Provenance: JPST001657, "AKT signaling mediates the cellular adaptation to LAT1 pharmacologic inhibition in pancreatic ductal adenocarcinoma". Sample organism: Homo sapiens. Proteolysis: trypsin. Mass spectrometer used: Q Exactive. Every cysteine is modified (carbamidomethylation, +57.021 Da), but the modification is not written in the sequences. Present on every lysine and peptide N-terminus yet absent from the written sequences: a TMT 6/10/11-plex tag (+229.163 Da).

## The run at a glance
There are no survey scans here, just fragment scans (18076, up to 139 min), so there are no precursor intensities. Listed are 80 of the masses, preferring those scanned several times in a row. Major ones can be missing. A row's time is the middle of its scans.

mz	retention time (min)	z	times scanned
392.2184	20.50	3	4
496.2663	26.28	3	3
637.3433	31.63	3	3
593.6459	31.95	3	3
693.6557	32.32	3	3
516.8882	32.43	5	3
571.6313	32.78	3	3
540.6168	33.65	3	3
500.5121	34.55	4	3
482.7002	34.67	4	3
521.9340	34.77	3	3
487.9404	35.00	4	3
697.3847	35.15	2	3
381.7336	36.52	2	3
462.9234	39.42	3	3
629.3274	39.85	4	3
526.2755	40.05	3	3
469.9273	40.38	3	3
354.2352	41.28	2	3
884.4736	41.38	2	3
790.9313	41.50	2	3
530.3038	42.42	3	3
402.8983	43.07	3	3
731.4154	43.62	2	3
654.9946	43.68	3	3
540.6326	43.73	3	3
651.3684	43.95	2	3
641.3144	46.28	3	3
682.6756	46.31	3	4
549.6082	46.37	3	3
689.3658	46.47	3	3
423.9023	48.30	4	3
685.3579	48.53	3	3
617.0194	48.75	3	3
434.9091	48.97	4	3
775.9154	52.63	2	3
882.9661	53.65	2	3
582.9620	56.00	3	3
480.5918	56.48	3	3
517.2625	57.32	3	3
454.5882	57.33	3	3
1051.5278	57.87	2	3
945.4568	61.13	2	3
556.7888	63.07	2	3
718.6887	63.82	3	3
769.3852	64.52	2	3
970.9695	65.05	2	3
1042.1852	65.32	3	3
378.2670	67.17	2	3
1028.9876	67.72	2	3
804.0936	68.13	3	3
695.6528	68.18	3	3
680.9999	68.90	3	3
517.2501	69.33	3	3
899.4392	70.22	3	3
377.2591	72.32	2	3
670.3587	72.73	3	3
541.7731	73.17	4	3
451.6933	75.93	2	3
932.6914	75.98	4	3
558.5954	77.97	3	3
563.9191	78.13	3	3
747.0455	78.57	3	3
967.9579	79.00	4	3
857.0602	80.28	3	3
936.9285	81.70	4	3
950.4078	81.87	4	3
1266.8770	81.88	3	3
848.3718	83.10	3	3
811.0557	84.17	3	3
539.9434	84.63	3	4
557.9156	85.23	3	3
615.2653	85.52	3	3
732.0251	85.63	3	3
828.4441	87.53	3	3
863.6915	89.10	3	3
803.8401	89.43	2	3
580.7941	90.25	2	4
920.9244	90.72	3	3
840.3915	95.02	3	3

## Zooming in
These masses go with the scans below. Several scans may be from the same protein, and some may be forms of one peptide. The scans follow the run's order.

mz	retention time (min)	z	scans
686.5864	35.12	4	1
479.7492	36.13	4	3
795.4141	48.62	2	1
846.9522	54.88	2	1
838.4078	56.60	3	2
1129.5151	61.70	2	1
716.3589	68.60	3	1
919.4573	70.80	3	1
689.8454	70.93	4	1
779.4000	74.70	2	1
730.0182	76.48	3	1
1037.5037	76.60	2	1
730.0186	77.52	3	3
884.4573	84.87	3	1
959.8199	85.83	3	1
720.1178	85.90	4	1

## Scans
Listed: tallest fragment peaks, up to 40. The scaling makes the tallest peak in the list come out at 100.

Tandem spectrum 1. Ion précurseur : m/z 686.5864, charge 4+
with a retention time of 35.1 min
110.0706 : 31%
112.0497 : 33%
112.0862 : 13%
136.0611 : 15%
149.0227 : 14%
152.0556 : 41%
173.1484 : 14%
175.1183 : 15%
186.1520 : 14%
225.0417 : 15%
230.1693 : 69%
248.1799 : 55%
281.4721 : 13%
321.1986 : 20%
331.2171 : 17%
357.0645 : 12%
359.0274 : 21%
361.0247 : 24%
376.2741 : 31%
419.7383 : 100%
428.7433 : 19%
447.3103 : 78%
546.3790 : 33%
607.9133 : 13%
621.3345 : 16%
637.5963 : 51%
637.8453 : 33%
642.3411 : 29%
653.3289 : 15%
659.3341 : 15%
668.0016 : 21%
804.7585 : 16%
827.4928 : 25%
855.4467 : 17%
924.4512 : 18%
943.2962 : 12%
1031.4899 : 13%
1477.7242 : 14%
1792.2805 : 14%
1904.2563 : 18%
Suggested sequence: TPGRQS[Phospho]PGPGHRS[Phospho]PDSGHVAK
Estimated confidence: 90%
Assignments:
- 110.0706: imm(H)
- 112.0862: imm(R-NH3)
- 230.1693: tag ion
- 321.1986: b4++
- 331.2171: b1
- 376.2741: y1
- 419.7383: b6-H3PO4++
- 447.3103: y2
- 546.3790: y3
- 642.3411: b11-H3PO4++
- 827.4928: y6
- 855.4467: y15-H3PO4++

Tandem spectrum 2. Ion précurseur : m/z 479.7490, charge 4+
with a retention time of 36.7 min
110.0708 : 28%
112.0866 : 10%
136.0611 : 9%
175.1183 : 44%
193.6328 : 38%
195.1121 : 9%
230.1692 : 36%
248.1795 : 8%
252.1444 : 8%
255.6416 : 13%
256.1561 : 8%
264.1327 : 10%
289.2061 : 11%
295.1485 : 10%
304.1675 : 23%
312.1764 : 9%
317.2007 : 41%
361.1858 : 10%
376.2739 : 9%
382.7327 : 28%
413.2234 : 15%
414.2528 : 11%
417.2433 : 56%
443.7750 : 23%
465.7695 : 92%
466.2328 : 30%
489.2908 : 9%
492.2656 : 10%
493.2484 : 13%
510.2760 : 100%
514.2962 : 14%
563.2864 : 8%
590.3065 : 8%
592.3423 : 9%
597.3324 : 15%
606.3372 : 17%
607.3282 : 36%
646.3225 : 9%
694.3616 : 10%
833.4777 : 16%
Suggested sequence: SPPPRS[Phospho]PPPSPPTHR
Estimated confidence: 99%
Assignments:
- 110.0708: imm(H)
- 112.0866: imm(R-NH3)
- 175.1183: y1
- 195.1121: internal PP
- 230.1692: tag ion
- 255.6416: y4++
- 289.2061: a1
- 295.1485: y2-NH3
- 304.1675: y5++
- 312.1764: y2
- 317.2007: b1
- 382.7327: b5++
- 413.2234: y3
- 414.2528: b2
- 417.2433: b6-H3PO4++
- 465.7695: b7-H3PO4++
- 466.2328: b6++
- 492.2656: y4-H2O
- 493.2484: y4-NH3
- 510.2760: y4
- 514.2962: b8-H3PO4++
- 563.2864: b8++
- 590.3065: y5-NH3
- 606.3372: b10-H3PO4++
- 607.3282: y5
- 646.3225: b10-H2O++
- 694.3616: y6
- 833.4777: b6-H3PO4

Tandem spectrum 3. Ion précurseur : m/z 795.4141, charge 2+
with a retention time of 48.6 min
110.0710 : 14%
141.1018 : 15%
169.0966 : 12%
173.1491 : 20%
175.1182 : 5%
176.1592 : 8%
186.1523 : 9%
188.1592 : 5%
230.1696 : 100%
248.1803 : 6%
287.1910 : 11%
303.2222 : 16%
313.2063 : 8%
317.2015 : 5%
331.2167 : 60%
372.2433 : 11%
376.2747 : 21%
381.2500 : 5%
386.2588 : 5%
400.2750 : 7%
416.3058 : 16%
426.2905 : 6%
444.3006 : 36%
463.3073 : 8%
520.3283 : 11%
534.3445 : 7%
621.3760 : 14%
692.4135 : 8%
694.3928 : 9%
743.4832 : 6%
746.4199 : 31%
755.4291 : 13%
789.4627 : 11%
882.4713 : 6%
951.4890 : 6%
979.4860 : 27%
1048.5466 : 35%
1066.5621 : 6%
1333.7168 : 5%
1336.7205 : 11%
Suggested sequence: TLPS[Phospho]TSSSGSK
Estimated confidence: 90%
Assignments:
- 230.1696: tag ion
- 303.2222: a1
- 331.2167: b1
- 376.2747: y1
- 416.3058: a2
- 426.2905: b2-H2O
- 444.3006: b2
- 463.3073: y2
- 520.3283: y3
- 694.3928: y5
- 746.4199: parent-H3PO4++
- 882.4713: y7
- 951.4890: y8-H3PO4
- 1048.5466: y9-H3PO4

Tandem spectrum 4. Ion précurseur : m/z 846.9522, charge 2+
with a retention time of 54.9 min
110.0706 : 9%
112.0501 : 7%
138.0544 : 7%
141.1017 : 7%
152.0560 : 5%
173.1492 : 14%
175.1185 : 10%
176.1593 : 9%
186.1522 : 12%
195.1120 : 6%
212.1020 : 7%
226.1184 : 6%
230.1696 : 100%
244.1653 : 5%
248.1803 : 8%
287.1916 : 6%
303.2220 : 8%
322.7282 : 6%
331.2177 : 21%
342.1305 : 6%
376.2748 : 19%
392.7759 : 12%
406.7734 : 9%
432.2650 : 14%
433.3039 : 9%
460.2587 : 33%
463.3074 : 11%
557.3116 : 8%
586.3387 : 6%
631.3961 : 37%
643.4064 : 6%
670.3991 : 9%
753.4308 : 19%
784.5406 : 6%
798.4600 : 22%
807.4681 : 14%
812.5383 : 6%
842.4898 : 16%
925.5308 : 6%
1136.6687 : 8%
Suggested sequence: TEPLT[Phospho]PNPASK
Estimated confidence: 99%
Assignments:
- 230.1696: tag ion
- 303.2220: a1
- 331.2177: b1
- 376.2748: y1
- 432.2650: a2
- 460.2587: b2
- 463.3074: y2
- 557.3116: b3
- 631.3961: y4
- 670.3991: b4
- 753.4308: b5-H3PO4
- 842.4898: y6
- 925.5308: y7-H3PO4

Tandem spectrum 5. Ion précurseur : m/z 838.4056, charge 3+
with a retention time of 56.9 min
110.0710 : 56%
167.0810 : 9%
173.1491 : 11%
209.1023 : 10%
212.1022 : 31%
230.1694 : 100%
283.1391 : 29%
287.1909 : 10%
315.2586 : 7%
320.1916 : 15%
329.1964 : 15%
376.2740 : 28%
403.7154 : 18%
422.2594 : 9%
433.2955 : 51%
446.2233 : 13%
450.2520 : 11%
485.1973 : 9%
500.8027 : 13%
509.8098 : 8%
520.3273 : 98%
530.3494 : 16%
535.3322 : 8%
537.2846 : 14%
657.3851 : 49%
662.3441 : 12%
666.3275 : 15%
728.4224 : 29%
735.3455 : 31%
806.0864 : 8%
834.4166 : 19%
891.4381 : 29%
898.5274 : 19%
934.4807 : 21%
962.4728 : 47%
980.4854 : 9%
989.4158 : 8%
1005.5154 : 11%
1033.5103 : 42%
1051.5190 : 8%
Suggested sequence: GYSES[Phospho]VGAAPNASDGLAHSGK
Estimated confidence: 99%
Assignments:
- 110.0710: imm(H)
- 209.1023: internal AH
- 212.1022: internal PN
- 230.1694: tag ion
- 283.1391: internal APN
- 287.1909: b1
- 320.1916: y4-H2O++
- 329.1964: y4++
- 376.2740: y1
- 422.2594: a2
- 433.2955: y2
- 450.2520: b2
- 485.1973: internal PNASD
- 520.3273: y3
- 537.2846: b3
- 657.3851: y4
- 666.3275: b4
- 728.4224: y5
- 735.3455: b5-H3PO4
- 834.4166: b6-H3PO4
- 891.4381: b7-H3PO4
- 898.5274: y7
- 962.4728: b8-H3PO4
- 989.4158: b7
- 1033.5103: b9-H3PO4

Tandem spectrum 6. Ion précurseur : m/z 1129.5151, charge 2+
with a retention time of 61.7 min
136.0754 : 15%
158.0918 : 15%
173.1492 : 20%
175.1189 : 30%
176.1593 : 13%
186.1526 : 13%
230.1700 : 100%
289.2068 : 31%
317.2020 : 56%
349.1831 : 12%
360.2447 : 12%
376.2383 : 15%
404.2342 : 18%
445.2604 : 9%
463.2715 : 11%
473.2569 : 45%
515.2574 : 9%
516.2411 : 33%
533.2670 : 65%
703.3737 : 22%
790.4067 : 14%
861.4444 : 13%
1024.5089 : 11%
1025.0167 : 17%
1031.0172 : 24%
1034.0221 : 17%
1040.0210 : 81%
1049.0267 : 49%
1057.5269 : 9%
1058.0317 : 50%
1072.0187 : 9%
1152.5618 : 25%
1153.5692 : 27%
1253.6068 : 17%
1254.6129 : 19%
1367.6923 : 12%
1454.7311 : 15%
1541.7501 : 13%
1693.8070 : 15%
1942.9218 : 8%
Suggested sequence: SSS[Phospho]M[Oxidation]SSLTGAYASGIPSSSR
Estimated confidence: 65%
Other candidates: SSSM[Oxidation]S[Phospho]SLTGAYASGIPSSSR, probability 15%; SSSM[Oxidation]SS[Phospho]LTGAYASGIPSSSR, probability 15%
Assignments (best match):
- 136.0754: imm(Y)
- 158.0918: y1-NH3
- 175.1189: y1
- 230.1700: tag ion
- 289.2068: a1
- 317.2020: b1
- 349.1831: y3
- 376.2383: a2
- 404.2342: b2
- 473.2569: b3-H3PO4
- 515.2574: y5-H2O
- 516.2411: y5-NH3
- 533.2670: y5
- 703.3737: y7
- 790.4067: y8
- 861.4444: y9
- 1024.5089: y10
- 1152.5618: y12
- 1153.5692: y12 isotope
- 1253.6068: y13
- 1254.6129: y13 isotope

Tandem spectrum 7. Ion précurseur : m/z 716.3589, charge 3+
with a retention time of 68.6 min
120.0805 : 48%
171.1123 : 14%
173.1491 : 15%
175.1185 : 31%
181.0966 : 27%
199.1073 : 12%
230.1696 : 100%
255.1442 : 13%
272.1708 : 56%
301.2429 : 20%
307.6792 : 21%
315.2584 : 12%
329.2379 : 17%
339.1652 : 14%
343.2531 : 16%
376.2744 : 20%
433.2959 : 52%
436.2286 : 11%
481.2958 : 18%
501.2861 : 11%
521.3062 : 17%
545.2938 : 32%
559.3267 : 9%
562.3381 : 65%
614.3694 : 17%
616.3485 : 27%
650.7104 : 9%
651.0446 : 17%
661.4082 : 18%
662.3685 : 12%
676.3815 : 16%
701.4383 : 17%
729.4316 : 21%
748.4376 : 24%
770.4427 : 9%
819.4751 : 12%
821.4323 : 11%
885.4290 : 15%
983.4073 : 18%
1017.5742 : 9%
Suggested sequence: VM[Oxidation]S[Phospho]PENFPTASVEGK
Estimated confidence: 90%
Assignments:
- 120.0805: imm(F)
- 230.1696: tag ion
- 301.2429: a1
- 329.2379: b1
- 376.2744: y1
- 433.2959: y2
- 545.2938: b3-H3PO4
- 562.3381: y3
- 661.4082: y4
- 748.4376: y5
- 819.4751: y6
- 885.4290: b6-H3PO4
- 983.4073: b6
- 1017.5742: y8

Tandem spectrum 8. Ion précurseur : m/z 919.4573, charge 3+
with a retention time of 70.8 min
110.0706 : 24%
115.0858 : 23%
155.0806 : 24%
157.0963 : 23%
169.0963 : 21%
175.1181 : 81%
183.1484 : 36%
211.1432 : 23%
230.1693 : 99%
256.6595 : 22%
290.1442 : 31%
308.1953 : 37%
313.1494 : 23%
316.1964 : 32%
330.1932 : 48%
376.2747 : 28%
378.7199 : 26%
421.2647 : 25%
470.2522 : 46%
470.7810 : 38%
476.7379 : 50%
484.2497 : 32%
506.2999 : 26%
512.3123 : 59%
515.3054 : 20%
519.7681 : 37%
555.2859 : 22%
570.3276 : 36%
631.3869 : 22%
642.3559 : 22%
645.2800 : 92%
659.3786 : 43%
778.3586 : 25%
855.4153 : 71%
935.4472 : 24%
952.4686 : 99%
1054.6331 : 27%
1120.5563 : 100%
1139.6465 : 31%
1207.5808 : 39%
Suggested sequence: RGS[Phospho]FPLAAAGPSQSPAPPLPEEDR
Estimated confidence: 99%
Assignments:
- 155.0806: internal GP
- 169.0963: internal PA
- 175.1181: y1
- 183.1484: internal PL-CO
- 211.1432: internal PL
- 230.1693: tag ion
- 256.6595: b3-H3PO4++
- 290.1442: y2
- 308.1953: internal PPL
- 313.1494: internal PSQ
- 330.1932: b4-H3PO4++
- 378.7199: b5-H3PO4++
- 470.7810: b7-H3PO4++
- 476.7379: y8++
- 484.2497: b6++
- 506.2999: b8-H3PO4++
- 512.3123: b3-H3PO4
- 519.7681: b7++
- 555.2859: b8++
- 570.3276: b10-H3PO4++
- 645.2800: y5
- 659.3786: b4-H3PO4
- 855.4153: y7
- 935.4472: y8-NH3
- 952.4686: y8
- 1120.5563: y10
- 1139.6465: b10-H3PO4
- 1207.5808: y11

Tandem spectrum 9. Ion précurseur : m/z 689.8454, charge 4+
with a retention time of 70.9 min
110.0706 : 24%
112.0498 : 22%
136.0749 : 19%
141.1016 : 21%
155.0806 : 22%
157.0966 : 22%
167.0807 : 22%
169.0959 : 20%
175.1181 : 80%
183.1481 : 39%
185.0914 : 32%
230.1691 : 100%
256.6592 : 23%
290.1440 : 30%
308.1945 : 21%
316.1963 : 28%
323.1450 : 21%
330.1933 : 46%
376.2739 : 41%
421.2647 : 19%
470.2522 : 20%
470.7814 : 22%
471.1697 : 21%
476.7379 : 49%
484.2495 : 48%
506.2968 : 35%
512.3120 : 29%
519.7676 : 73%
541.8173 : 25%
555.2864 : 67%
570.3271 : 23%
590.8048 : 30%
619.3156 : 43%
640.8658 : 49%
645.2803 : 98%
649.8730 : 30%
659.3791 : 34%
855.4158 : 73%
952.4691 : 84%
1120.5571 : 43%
The same neutral mass as scan 8, at another charge and at about the same time. Recurring here: scan 8's b8++, y1, y2, y5, y7, y8, y8++ and y10.
Suggested sequence: RGS[Phospho]FPLAAAGPSQSPAPPLPEEDR
Estimated confidence: 99%
Assignments:
- 141.1016: internal PA-CO
- 155.0806: internal GP
- 157.0966: internal PS-CO
- 167.0807: internal PS-H2O
- 169.0959: internal PA
- 175.1181: y1
- 185.0914: internal PS
- 230.1691: tag ion
- 256.6592: b3-H3PO4++
- 290.1440: y2
- 308.1945: internal PPL
- 323.1450: y5++
- 330.1933: b4-H3PO4++
- 470.7814: b7-H3PO4++
- 471.1697: internal PEED
- 476.7379: y8++
- 484.2495: b6++
- 506.2968: b8-H3PO4++
- 512.3120: b3-H3PO4
- 519.7676: b7++
- 541.8173: b9-H3PO4++
- 555.2864: b8++
- 570.3271: b10-H3PO4++
- 590.8048: b9++
- 619.3156: b10++
- 645.2803: y5
- 659.3791: b4-H3PO4
- 855.4158: y7
- 952.4691: y8
- 1120.5571: y10

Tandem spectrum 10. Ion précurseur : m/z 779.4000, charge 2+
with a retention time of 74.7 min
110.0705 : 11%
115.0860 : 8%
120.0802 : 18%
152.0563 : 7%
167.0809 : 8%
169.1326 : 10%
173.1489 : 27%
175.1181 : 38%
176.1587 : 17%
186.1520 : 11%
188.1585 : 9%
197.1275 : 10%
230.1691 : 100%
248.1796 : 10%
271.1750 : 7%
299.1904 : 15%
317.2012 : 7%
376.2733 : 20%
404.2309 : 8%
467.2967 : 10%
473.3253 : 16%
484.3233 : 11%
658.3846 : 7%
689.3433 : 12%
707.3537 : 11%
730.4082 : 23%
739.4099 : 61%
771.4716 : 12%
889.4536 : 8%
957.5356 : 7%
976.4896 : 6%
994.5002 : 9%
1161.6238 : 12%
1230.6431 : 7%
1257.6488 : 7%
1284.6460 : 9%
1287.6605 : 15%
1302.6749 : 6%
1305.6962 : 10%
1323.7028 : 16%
Suggested sequence: S[Phospho]GFGEISSPVIR
Estimated confidence: 99%
Assignments:
- 120.0802: imm(F)
- 175.1181: y1
- 230.1691: tag ion
- 271.1750: y2-NH3
- 467.2967: y4-NH3
- 484.3233: y4
- 658.3846: y6
- 689.3433: b5-H3PO4
- 730.4082: parent-H3PO4++
- 771.4716: y7
- 889.4536: b7-H3PO4
- 957.5356: y9
- 976.4896: b8-H3PO4
- 1161.6238: y11

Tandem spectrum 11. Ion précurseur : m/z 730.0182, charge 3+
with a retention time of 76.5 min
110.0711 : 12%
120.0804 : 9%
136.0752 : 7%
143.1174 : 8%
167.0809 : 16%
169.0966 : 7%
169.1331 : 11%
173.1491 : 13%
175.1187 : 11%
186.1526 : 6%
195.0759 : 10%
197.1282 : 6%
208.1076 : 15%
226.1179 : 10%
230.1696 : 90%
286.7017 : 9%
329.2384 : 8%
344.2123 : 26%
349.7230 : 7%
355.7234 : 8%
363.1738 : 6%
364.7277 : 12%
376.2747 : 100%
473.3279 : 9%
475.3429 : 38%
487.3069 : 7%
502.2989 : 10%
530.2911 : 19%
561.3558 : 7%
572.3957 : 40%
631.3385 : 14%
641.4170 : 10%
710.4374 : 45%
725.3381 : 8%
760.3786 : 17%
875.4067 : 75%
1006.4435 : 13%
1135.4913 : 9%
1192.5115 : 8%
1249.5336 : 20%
Suggested sequence: NWTEDMEGGISS[Phospho]PVK
Estimated confidence: 95%
Assignments:
- 169.1331: internal PV-CO
- 197.1282: internal PV
- 230.1696: tag ion
- 286.7017: y3++
- 344.2123: b1
- 364.7277: y5-H3PO4++
- 376.2747: y1
- 475.3429: y2
- 502.2989: a2
- 530.2911: b2
- 572.3957: y3
- 631.3385: b3
- 641.4170: y4-H3PO4
- 760.3786: b4
- 875.4067: b5
- 1006.4435: b6
- 1135.4913: b7
- 1192.5115: b8
- 1249.5336: b9

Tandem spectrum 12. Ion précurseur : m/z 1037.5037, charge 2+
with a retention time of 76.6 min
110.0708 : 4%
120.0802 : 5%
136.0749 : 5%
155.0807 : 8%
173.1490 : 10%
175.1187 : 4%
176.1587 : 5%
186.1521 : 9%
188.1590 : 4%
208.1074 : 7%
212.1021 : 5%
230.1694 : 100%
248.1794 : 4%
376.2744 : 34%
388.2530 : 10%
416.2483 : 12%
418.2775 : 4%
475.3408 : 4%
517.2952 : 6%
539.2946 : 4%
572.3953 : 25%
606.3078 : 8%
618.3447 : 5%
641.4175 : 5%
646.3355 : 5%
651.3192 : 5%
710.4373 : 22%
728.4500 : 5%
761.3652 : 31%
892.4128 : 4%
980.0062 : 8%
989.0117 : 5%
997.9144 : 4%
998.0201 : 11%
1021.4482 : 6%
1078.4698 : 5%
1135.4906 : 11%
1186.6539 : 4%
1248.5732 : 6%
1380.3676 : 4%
Against scan 11, the neutral mass is about 114.04 Da lighter. Shared peaks include scan 11's y1, y2 and y3. Moved by the same mass: scan 11's b2 to 416.2483 (b1 here), b3 to 517.2952 (b2 here), b4 to 646.3355 (b3 here), b5 to 761.3652 (b4 here), b6 to 892.4128 (b5 here).
Suggested sequence: WTEDMEGGISS[Phospho]PVK
Estimated confidence: 95%
Assignments:
- 230.1694: tag ion
- 376.2744: y1
- 388.2530: a1
- 416.2483: b1
- 475.3408: y2
- 517.2952: b2
- 572.3953: y3
- 618.3447: a3
- 641.4175: y4-H3PO4
- 646.3355: b3
- 728.4500: y5-H3PO4
- 761.3652: b4
- 892.4128: b5
- 1021.4482: b6
- 1078.4698: b7
- 1135.4906: b8
- 1248.5732: b9

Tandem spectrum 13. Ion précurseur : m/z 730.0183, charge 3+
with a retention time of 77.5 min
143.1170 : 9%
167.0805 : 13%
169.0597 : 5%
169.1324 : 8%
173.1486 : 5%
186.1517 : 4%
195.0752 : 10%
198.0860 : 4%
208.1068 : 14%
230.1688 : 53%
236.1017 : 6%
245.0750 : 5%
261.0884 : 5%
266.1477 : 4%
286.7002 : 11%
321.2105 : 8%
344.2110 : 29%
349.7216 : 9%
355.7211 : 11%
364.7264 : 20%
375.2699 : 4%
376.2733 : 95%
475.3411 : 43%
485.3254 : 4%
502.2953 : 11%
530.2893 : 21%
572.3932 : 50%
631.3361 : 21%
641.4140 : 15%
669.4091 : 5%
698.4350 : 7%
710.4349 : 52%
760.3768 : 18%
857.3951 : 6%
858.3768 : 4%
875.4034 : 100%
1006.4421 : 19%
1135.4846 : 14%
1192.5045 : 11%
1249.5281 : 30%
The same precursor as scan 11. Recurring here: scan 11's b6, b7, b8, b9, y1, y2, y3 and y3++.
Suggested sequence: NWTEDMEGGISS[Phospho]PVK
Estimated confidence: 98%
Assignments:
- 230.1688: tag ion
- 245.0750: internal ED
- 261.0884: internal ME
- 286.7002: y3++
- 321.2105: y4-H3PO4++
- 344.2110: b1
- 364.7264: y5-H3PO4++
- 376.2733: y1
- 475.3411: y2
- 502.2953: a2
- 530.2893: b2
- 572.3932: y3
- 631.3361: b3
- 641.4140: y4-H3PO4
- 760.3768: b4
- 857.3951: b5-H2O
- 858.3768: b5-NH3
- 875.4034: b5
- 1006.4421: b6
- 1135.4846: b7
- 1192.5045: b8
- 1249.5281: b9

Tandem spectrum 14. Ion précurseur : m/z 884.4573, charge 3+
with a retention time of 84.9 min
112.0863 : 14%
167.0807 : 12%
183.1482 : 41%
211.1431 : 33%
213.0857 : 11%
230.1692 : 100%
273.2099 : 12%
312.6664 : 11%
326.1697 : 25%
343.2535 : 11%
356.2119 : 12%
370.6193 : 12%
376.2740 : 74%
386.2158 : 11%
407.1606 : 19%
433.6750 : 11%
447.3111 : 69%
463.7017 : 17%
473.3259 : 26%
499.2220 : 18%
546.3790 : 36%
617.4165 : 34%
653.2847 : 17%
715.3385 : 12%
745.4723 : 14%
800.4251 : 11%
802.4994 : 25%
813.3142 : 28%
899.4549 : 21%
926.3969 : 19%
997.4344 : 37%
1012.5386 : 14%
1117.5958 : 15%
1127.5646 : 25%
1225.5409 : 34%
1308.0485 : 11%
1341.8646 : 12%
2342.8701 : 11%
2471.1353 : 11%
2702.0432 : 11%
Suggested sequence: GS[Phospho]QACLAIDPLVGEEGGAAVAK
Estimated confidence: 99%
Assignments:
- 183.1482: internal PL-CO
- 211.1431: internal PL
- 213.0857: internal DP
- 230.1692: tag ion
- 326.1697: internal IDP
- 356.2119: b2-H3PO4
- 376.2740: y1
- 447.3111: y2
- 546.3790: y3
- 617.4165: y4
- 653.2847: b4
- 715.3385: b5-H3PO4
- 745.4723: y6
- 802.4994: y7
- 813.3142: b5
- 899.4549: b7-H3PO4
- 926.3969: b6
- 997.4344: b7
- 1012.5386: b8-H3PO4
- 1117.5958: y10
- 1127.5646: b9-H3PO4
- 1225.5409: b9

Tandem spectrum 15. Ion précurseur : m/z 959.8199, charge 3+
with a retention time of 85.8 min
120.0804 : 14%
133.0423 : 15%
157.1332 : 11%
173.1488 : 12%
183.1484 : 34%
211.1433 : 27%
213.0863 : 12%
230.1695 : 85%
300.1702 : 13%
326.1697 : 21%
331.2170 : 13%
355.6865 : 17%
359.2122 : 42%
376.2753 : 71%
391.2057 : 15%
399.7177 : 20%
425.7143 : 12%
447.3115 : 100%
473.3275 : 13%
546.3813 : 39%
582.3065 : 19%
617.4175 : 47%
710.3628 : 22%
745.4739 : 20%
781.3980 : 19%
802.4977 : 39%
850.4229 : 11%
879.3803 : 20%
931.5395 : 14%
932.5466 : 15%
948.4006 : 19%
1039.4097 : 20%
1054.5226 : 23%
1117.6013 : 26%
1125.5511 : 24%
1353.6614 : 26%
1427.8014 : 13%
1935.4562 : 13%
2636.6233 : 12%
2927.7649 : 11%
Compared with scan 14, the neutral mass is about 226.09 Da heavier. Recurring here: that scan's y1, y2, y3, y4, y6, y7 and y10. Shifted by that mass: that scan's b4 to 879.3803 (b6 here), b5 to 1039.4097 (b7 here).
Suggested sequence: EPGS[Phospho]QACLAIDPLVGEEGGAAVAK
Estimated confidence: 99%
Assignments:
- 133.0423: imm(C(cam))
- 183.1484: internal PL-CO
- 211.1433: internal PL
- 213.0863: internal DP
- 230.1695: tag ion
- 326.1697: internal IDP
- 331.2170: a1
- 359.2122: b1
- 376.2753: y1
- 447.3115: y2
- 546.3813: y3
- 582.3065: b4-H3PO4
- 617.4175: y4
- 710.3628: b5-H3PO4
- 745.4739: y6
- 781.3980: b6-H3PO4
- 802.4977: y7
- 879.3803: b6
- 931.5395: y8
- 932.5466: y8 isotope
- 1039.4097: b7
- 1054.5226: b8-H3PO4
- 1117.6013: y10
- 1125.5511: b9-H3PO4
- 1353.6614: b11-H3PO4

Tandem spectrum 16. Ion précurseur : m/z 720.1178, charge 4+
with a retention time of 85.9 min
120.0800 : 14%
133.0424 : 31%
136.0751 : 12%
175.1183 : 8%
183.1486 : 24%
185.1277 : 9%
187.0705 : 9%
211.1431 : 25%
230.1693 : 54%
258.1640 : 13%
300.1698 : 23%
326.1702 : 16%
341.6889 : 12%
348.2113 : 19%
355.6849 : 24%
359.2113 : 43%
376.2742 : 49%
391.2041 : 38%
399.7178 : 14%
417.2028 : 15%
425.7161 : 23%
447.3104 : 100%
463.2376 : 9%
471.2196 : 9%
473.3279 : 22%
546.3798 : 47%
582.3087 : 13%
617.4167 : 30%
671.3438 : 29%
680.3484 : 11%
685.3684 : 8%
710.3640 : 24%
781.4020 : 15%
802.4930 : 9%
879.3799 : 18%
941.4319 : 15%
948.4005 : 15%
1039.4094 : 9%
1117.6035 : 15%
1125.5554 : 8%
The same neutral mass as scan 15, at another charge and at about the same time. Shared peaks include scan 15's b6, b7, y1, y2, y3, y4, y7 and y10.
Suggested sequence: EPGS[Phospho]QACLAIDPLVGEEGGAAVAK
Estimated confidence: 99%
Assignments:
- 133.0424: imm(C(cam))
- 183.1486: internal PL-CO
- 185.1277: internal LA
- 187.0705: internal GE
- 211.1431: internal PL
- 230.1693: tag ion
- 326.1702: internal IDP
- 359.2113: b1
- 376.2742: y1
- 447.3104: y2
- 546.3798: y3
- 582.3087: b4-H3PO4
- 617.4167: y4
- 710.3640: b5-H3PO4
- 781.4020: b6-H3PO4
- 802.4930: y7
- 879.3799: b6
- 941.4319: b7-H3PO4
- 1039.4094: b7
- 1117.6035: y10
- 1125.5554: b9-H3PO4

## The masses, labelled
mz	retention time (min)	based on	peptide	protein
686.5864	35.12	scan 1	TPGRQS[Phospho]PGPGHRS[Phospho]PDSGHVAK	AXIN1
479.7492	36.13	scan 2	SPPPRS[Phospho]PPPSPPTHR	POM121
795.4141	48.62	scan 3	TLPS[Phospho]TSSSGSK	NFIC
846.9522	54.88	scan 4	TEPLT[Phospho]PNPASK	CHD9
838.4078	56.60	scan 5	GYSES[Phospho]VGAAPNASDGLAHSGK	AXIN1
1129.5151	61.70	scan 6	SSS[Phospho]M[Oxidation]SSLTGAYASGIPSSSR (site uncertain)	POM121
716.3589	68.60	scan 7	VM[Oxidation]S[Phospho]PENFPTASVEGK	CHD9
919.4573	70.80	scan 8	RGS[Phospho]FPLAAAGPSQSPAPPLPEEDR	PLPP6
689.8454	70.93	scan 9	RGS[Phospho]FPLAAAGPSQSPAPPLPEEDR	PLPP6
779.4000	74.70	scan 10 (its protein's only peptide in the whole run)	S[Phospho]GFGEISSPVIR	NUP107 (rests on one peptide)
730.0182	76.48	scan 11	NWTEDMEGGISS[Phospho]PVK	NFIC
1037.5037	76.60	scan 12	WTEDMEGGISS[Phospho]PVK	NFIC
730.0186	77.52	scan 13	NWTEDMEGGISS[Phospho]PVK	NFIC
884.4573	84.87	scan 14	GS[Phospho]QACLAIDPLVGEEGGAAVAK	IL17RA
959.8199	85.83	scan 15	EPGS[Phospho]QACLAIDPLVGEEGGAAVAK	IL17RA
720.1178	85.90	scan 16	EPGS[Phospho]QACLAIDPLVGEEGGAAVAK	IL17RA

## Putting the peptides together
- Scans 1 and 5: 2 peptides of Axin-1 (AXIN1, O15169). These scans cover residues 481-501 and 577-597 of its 862 residues.
- Scans 2 and 6: 2 peptides of Nuclear envelope pore membrane protein POM 121 (POM121, Q96HA1). These scans cover residues 179-193 and 391-410 of its 1249 residues.
- Scans 3, 11, 12 and 13: 3 peptides of Nuclear factor 1 C-type (NFIC, P08651). These scans cover residues 270-280 and 312-326 of its 508 residues.
- Scans 4 and 7: 2 peptides of Chromodomain-helicase-DNA-binding protein 9 (CHD9, Q3L8U1). These scans cover residues 548-562 and 2109-2119 of its 2897 residues.
- Scans 14, 15 and 16: 2 peptides of Interleukin-17 receptor A (IL17RA, Q96F46). These scans cover residues 626-649 of its 866 residues.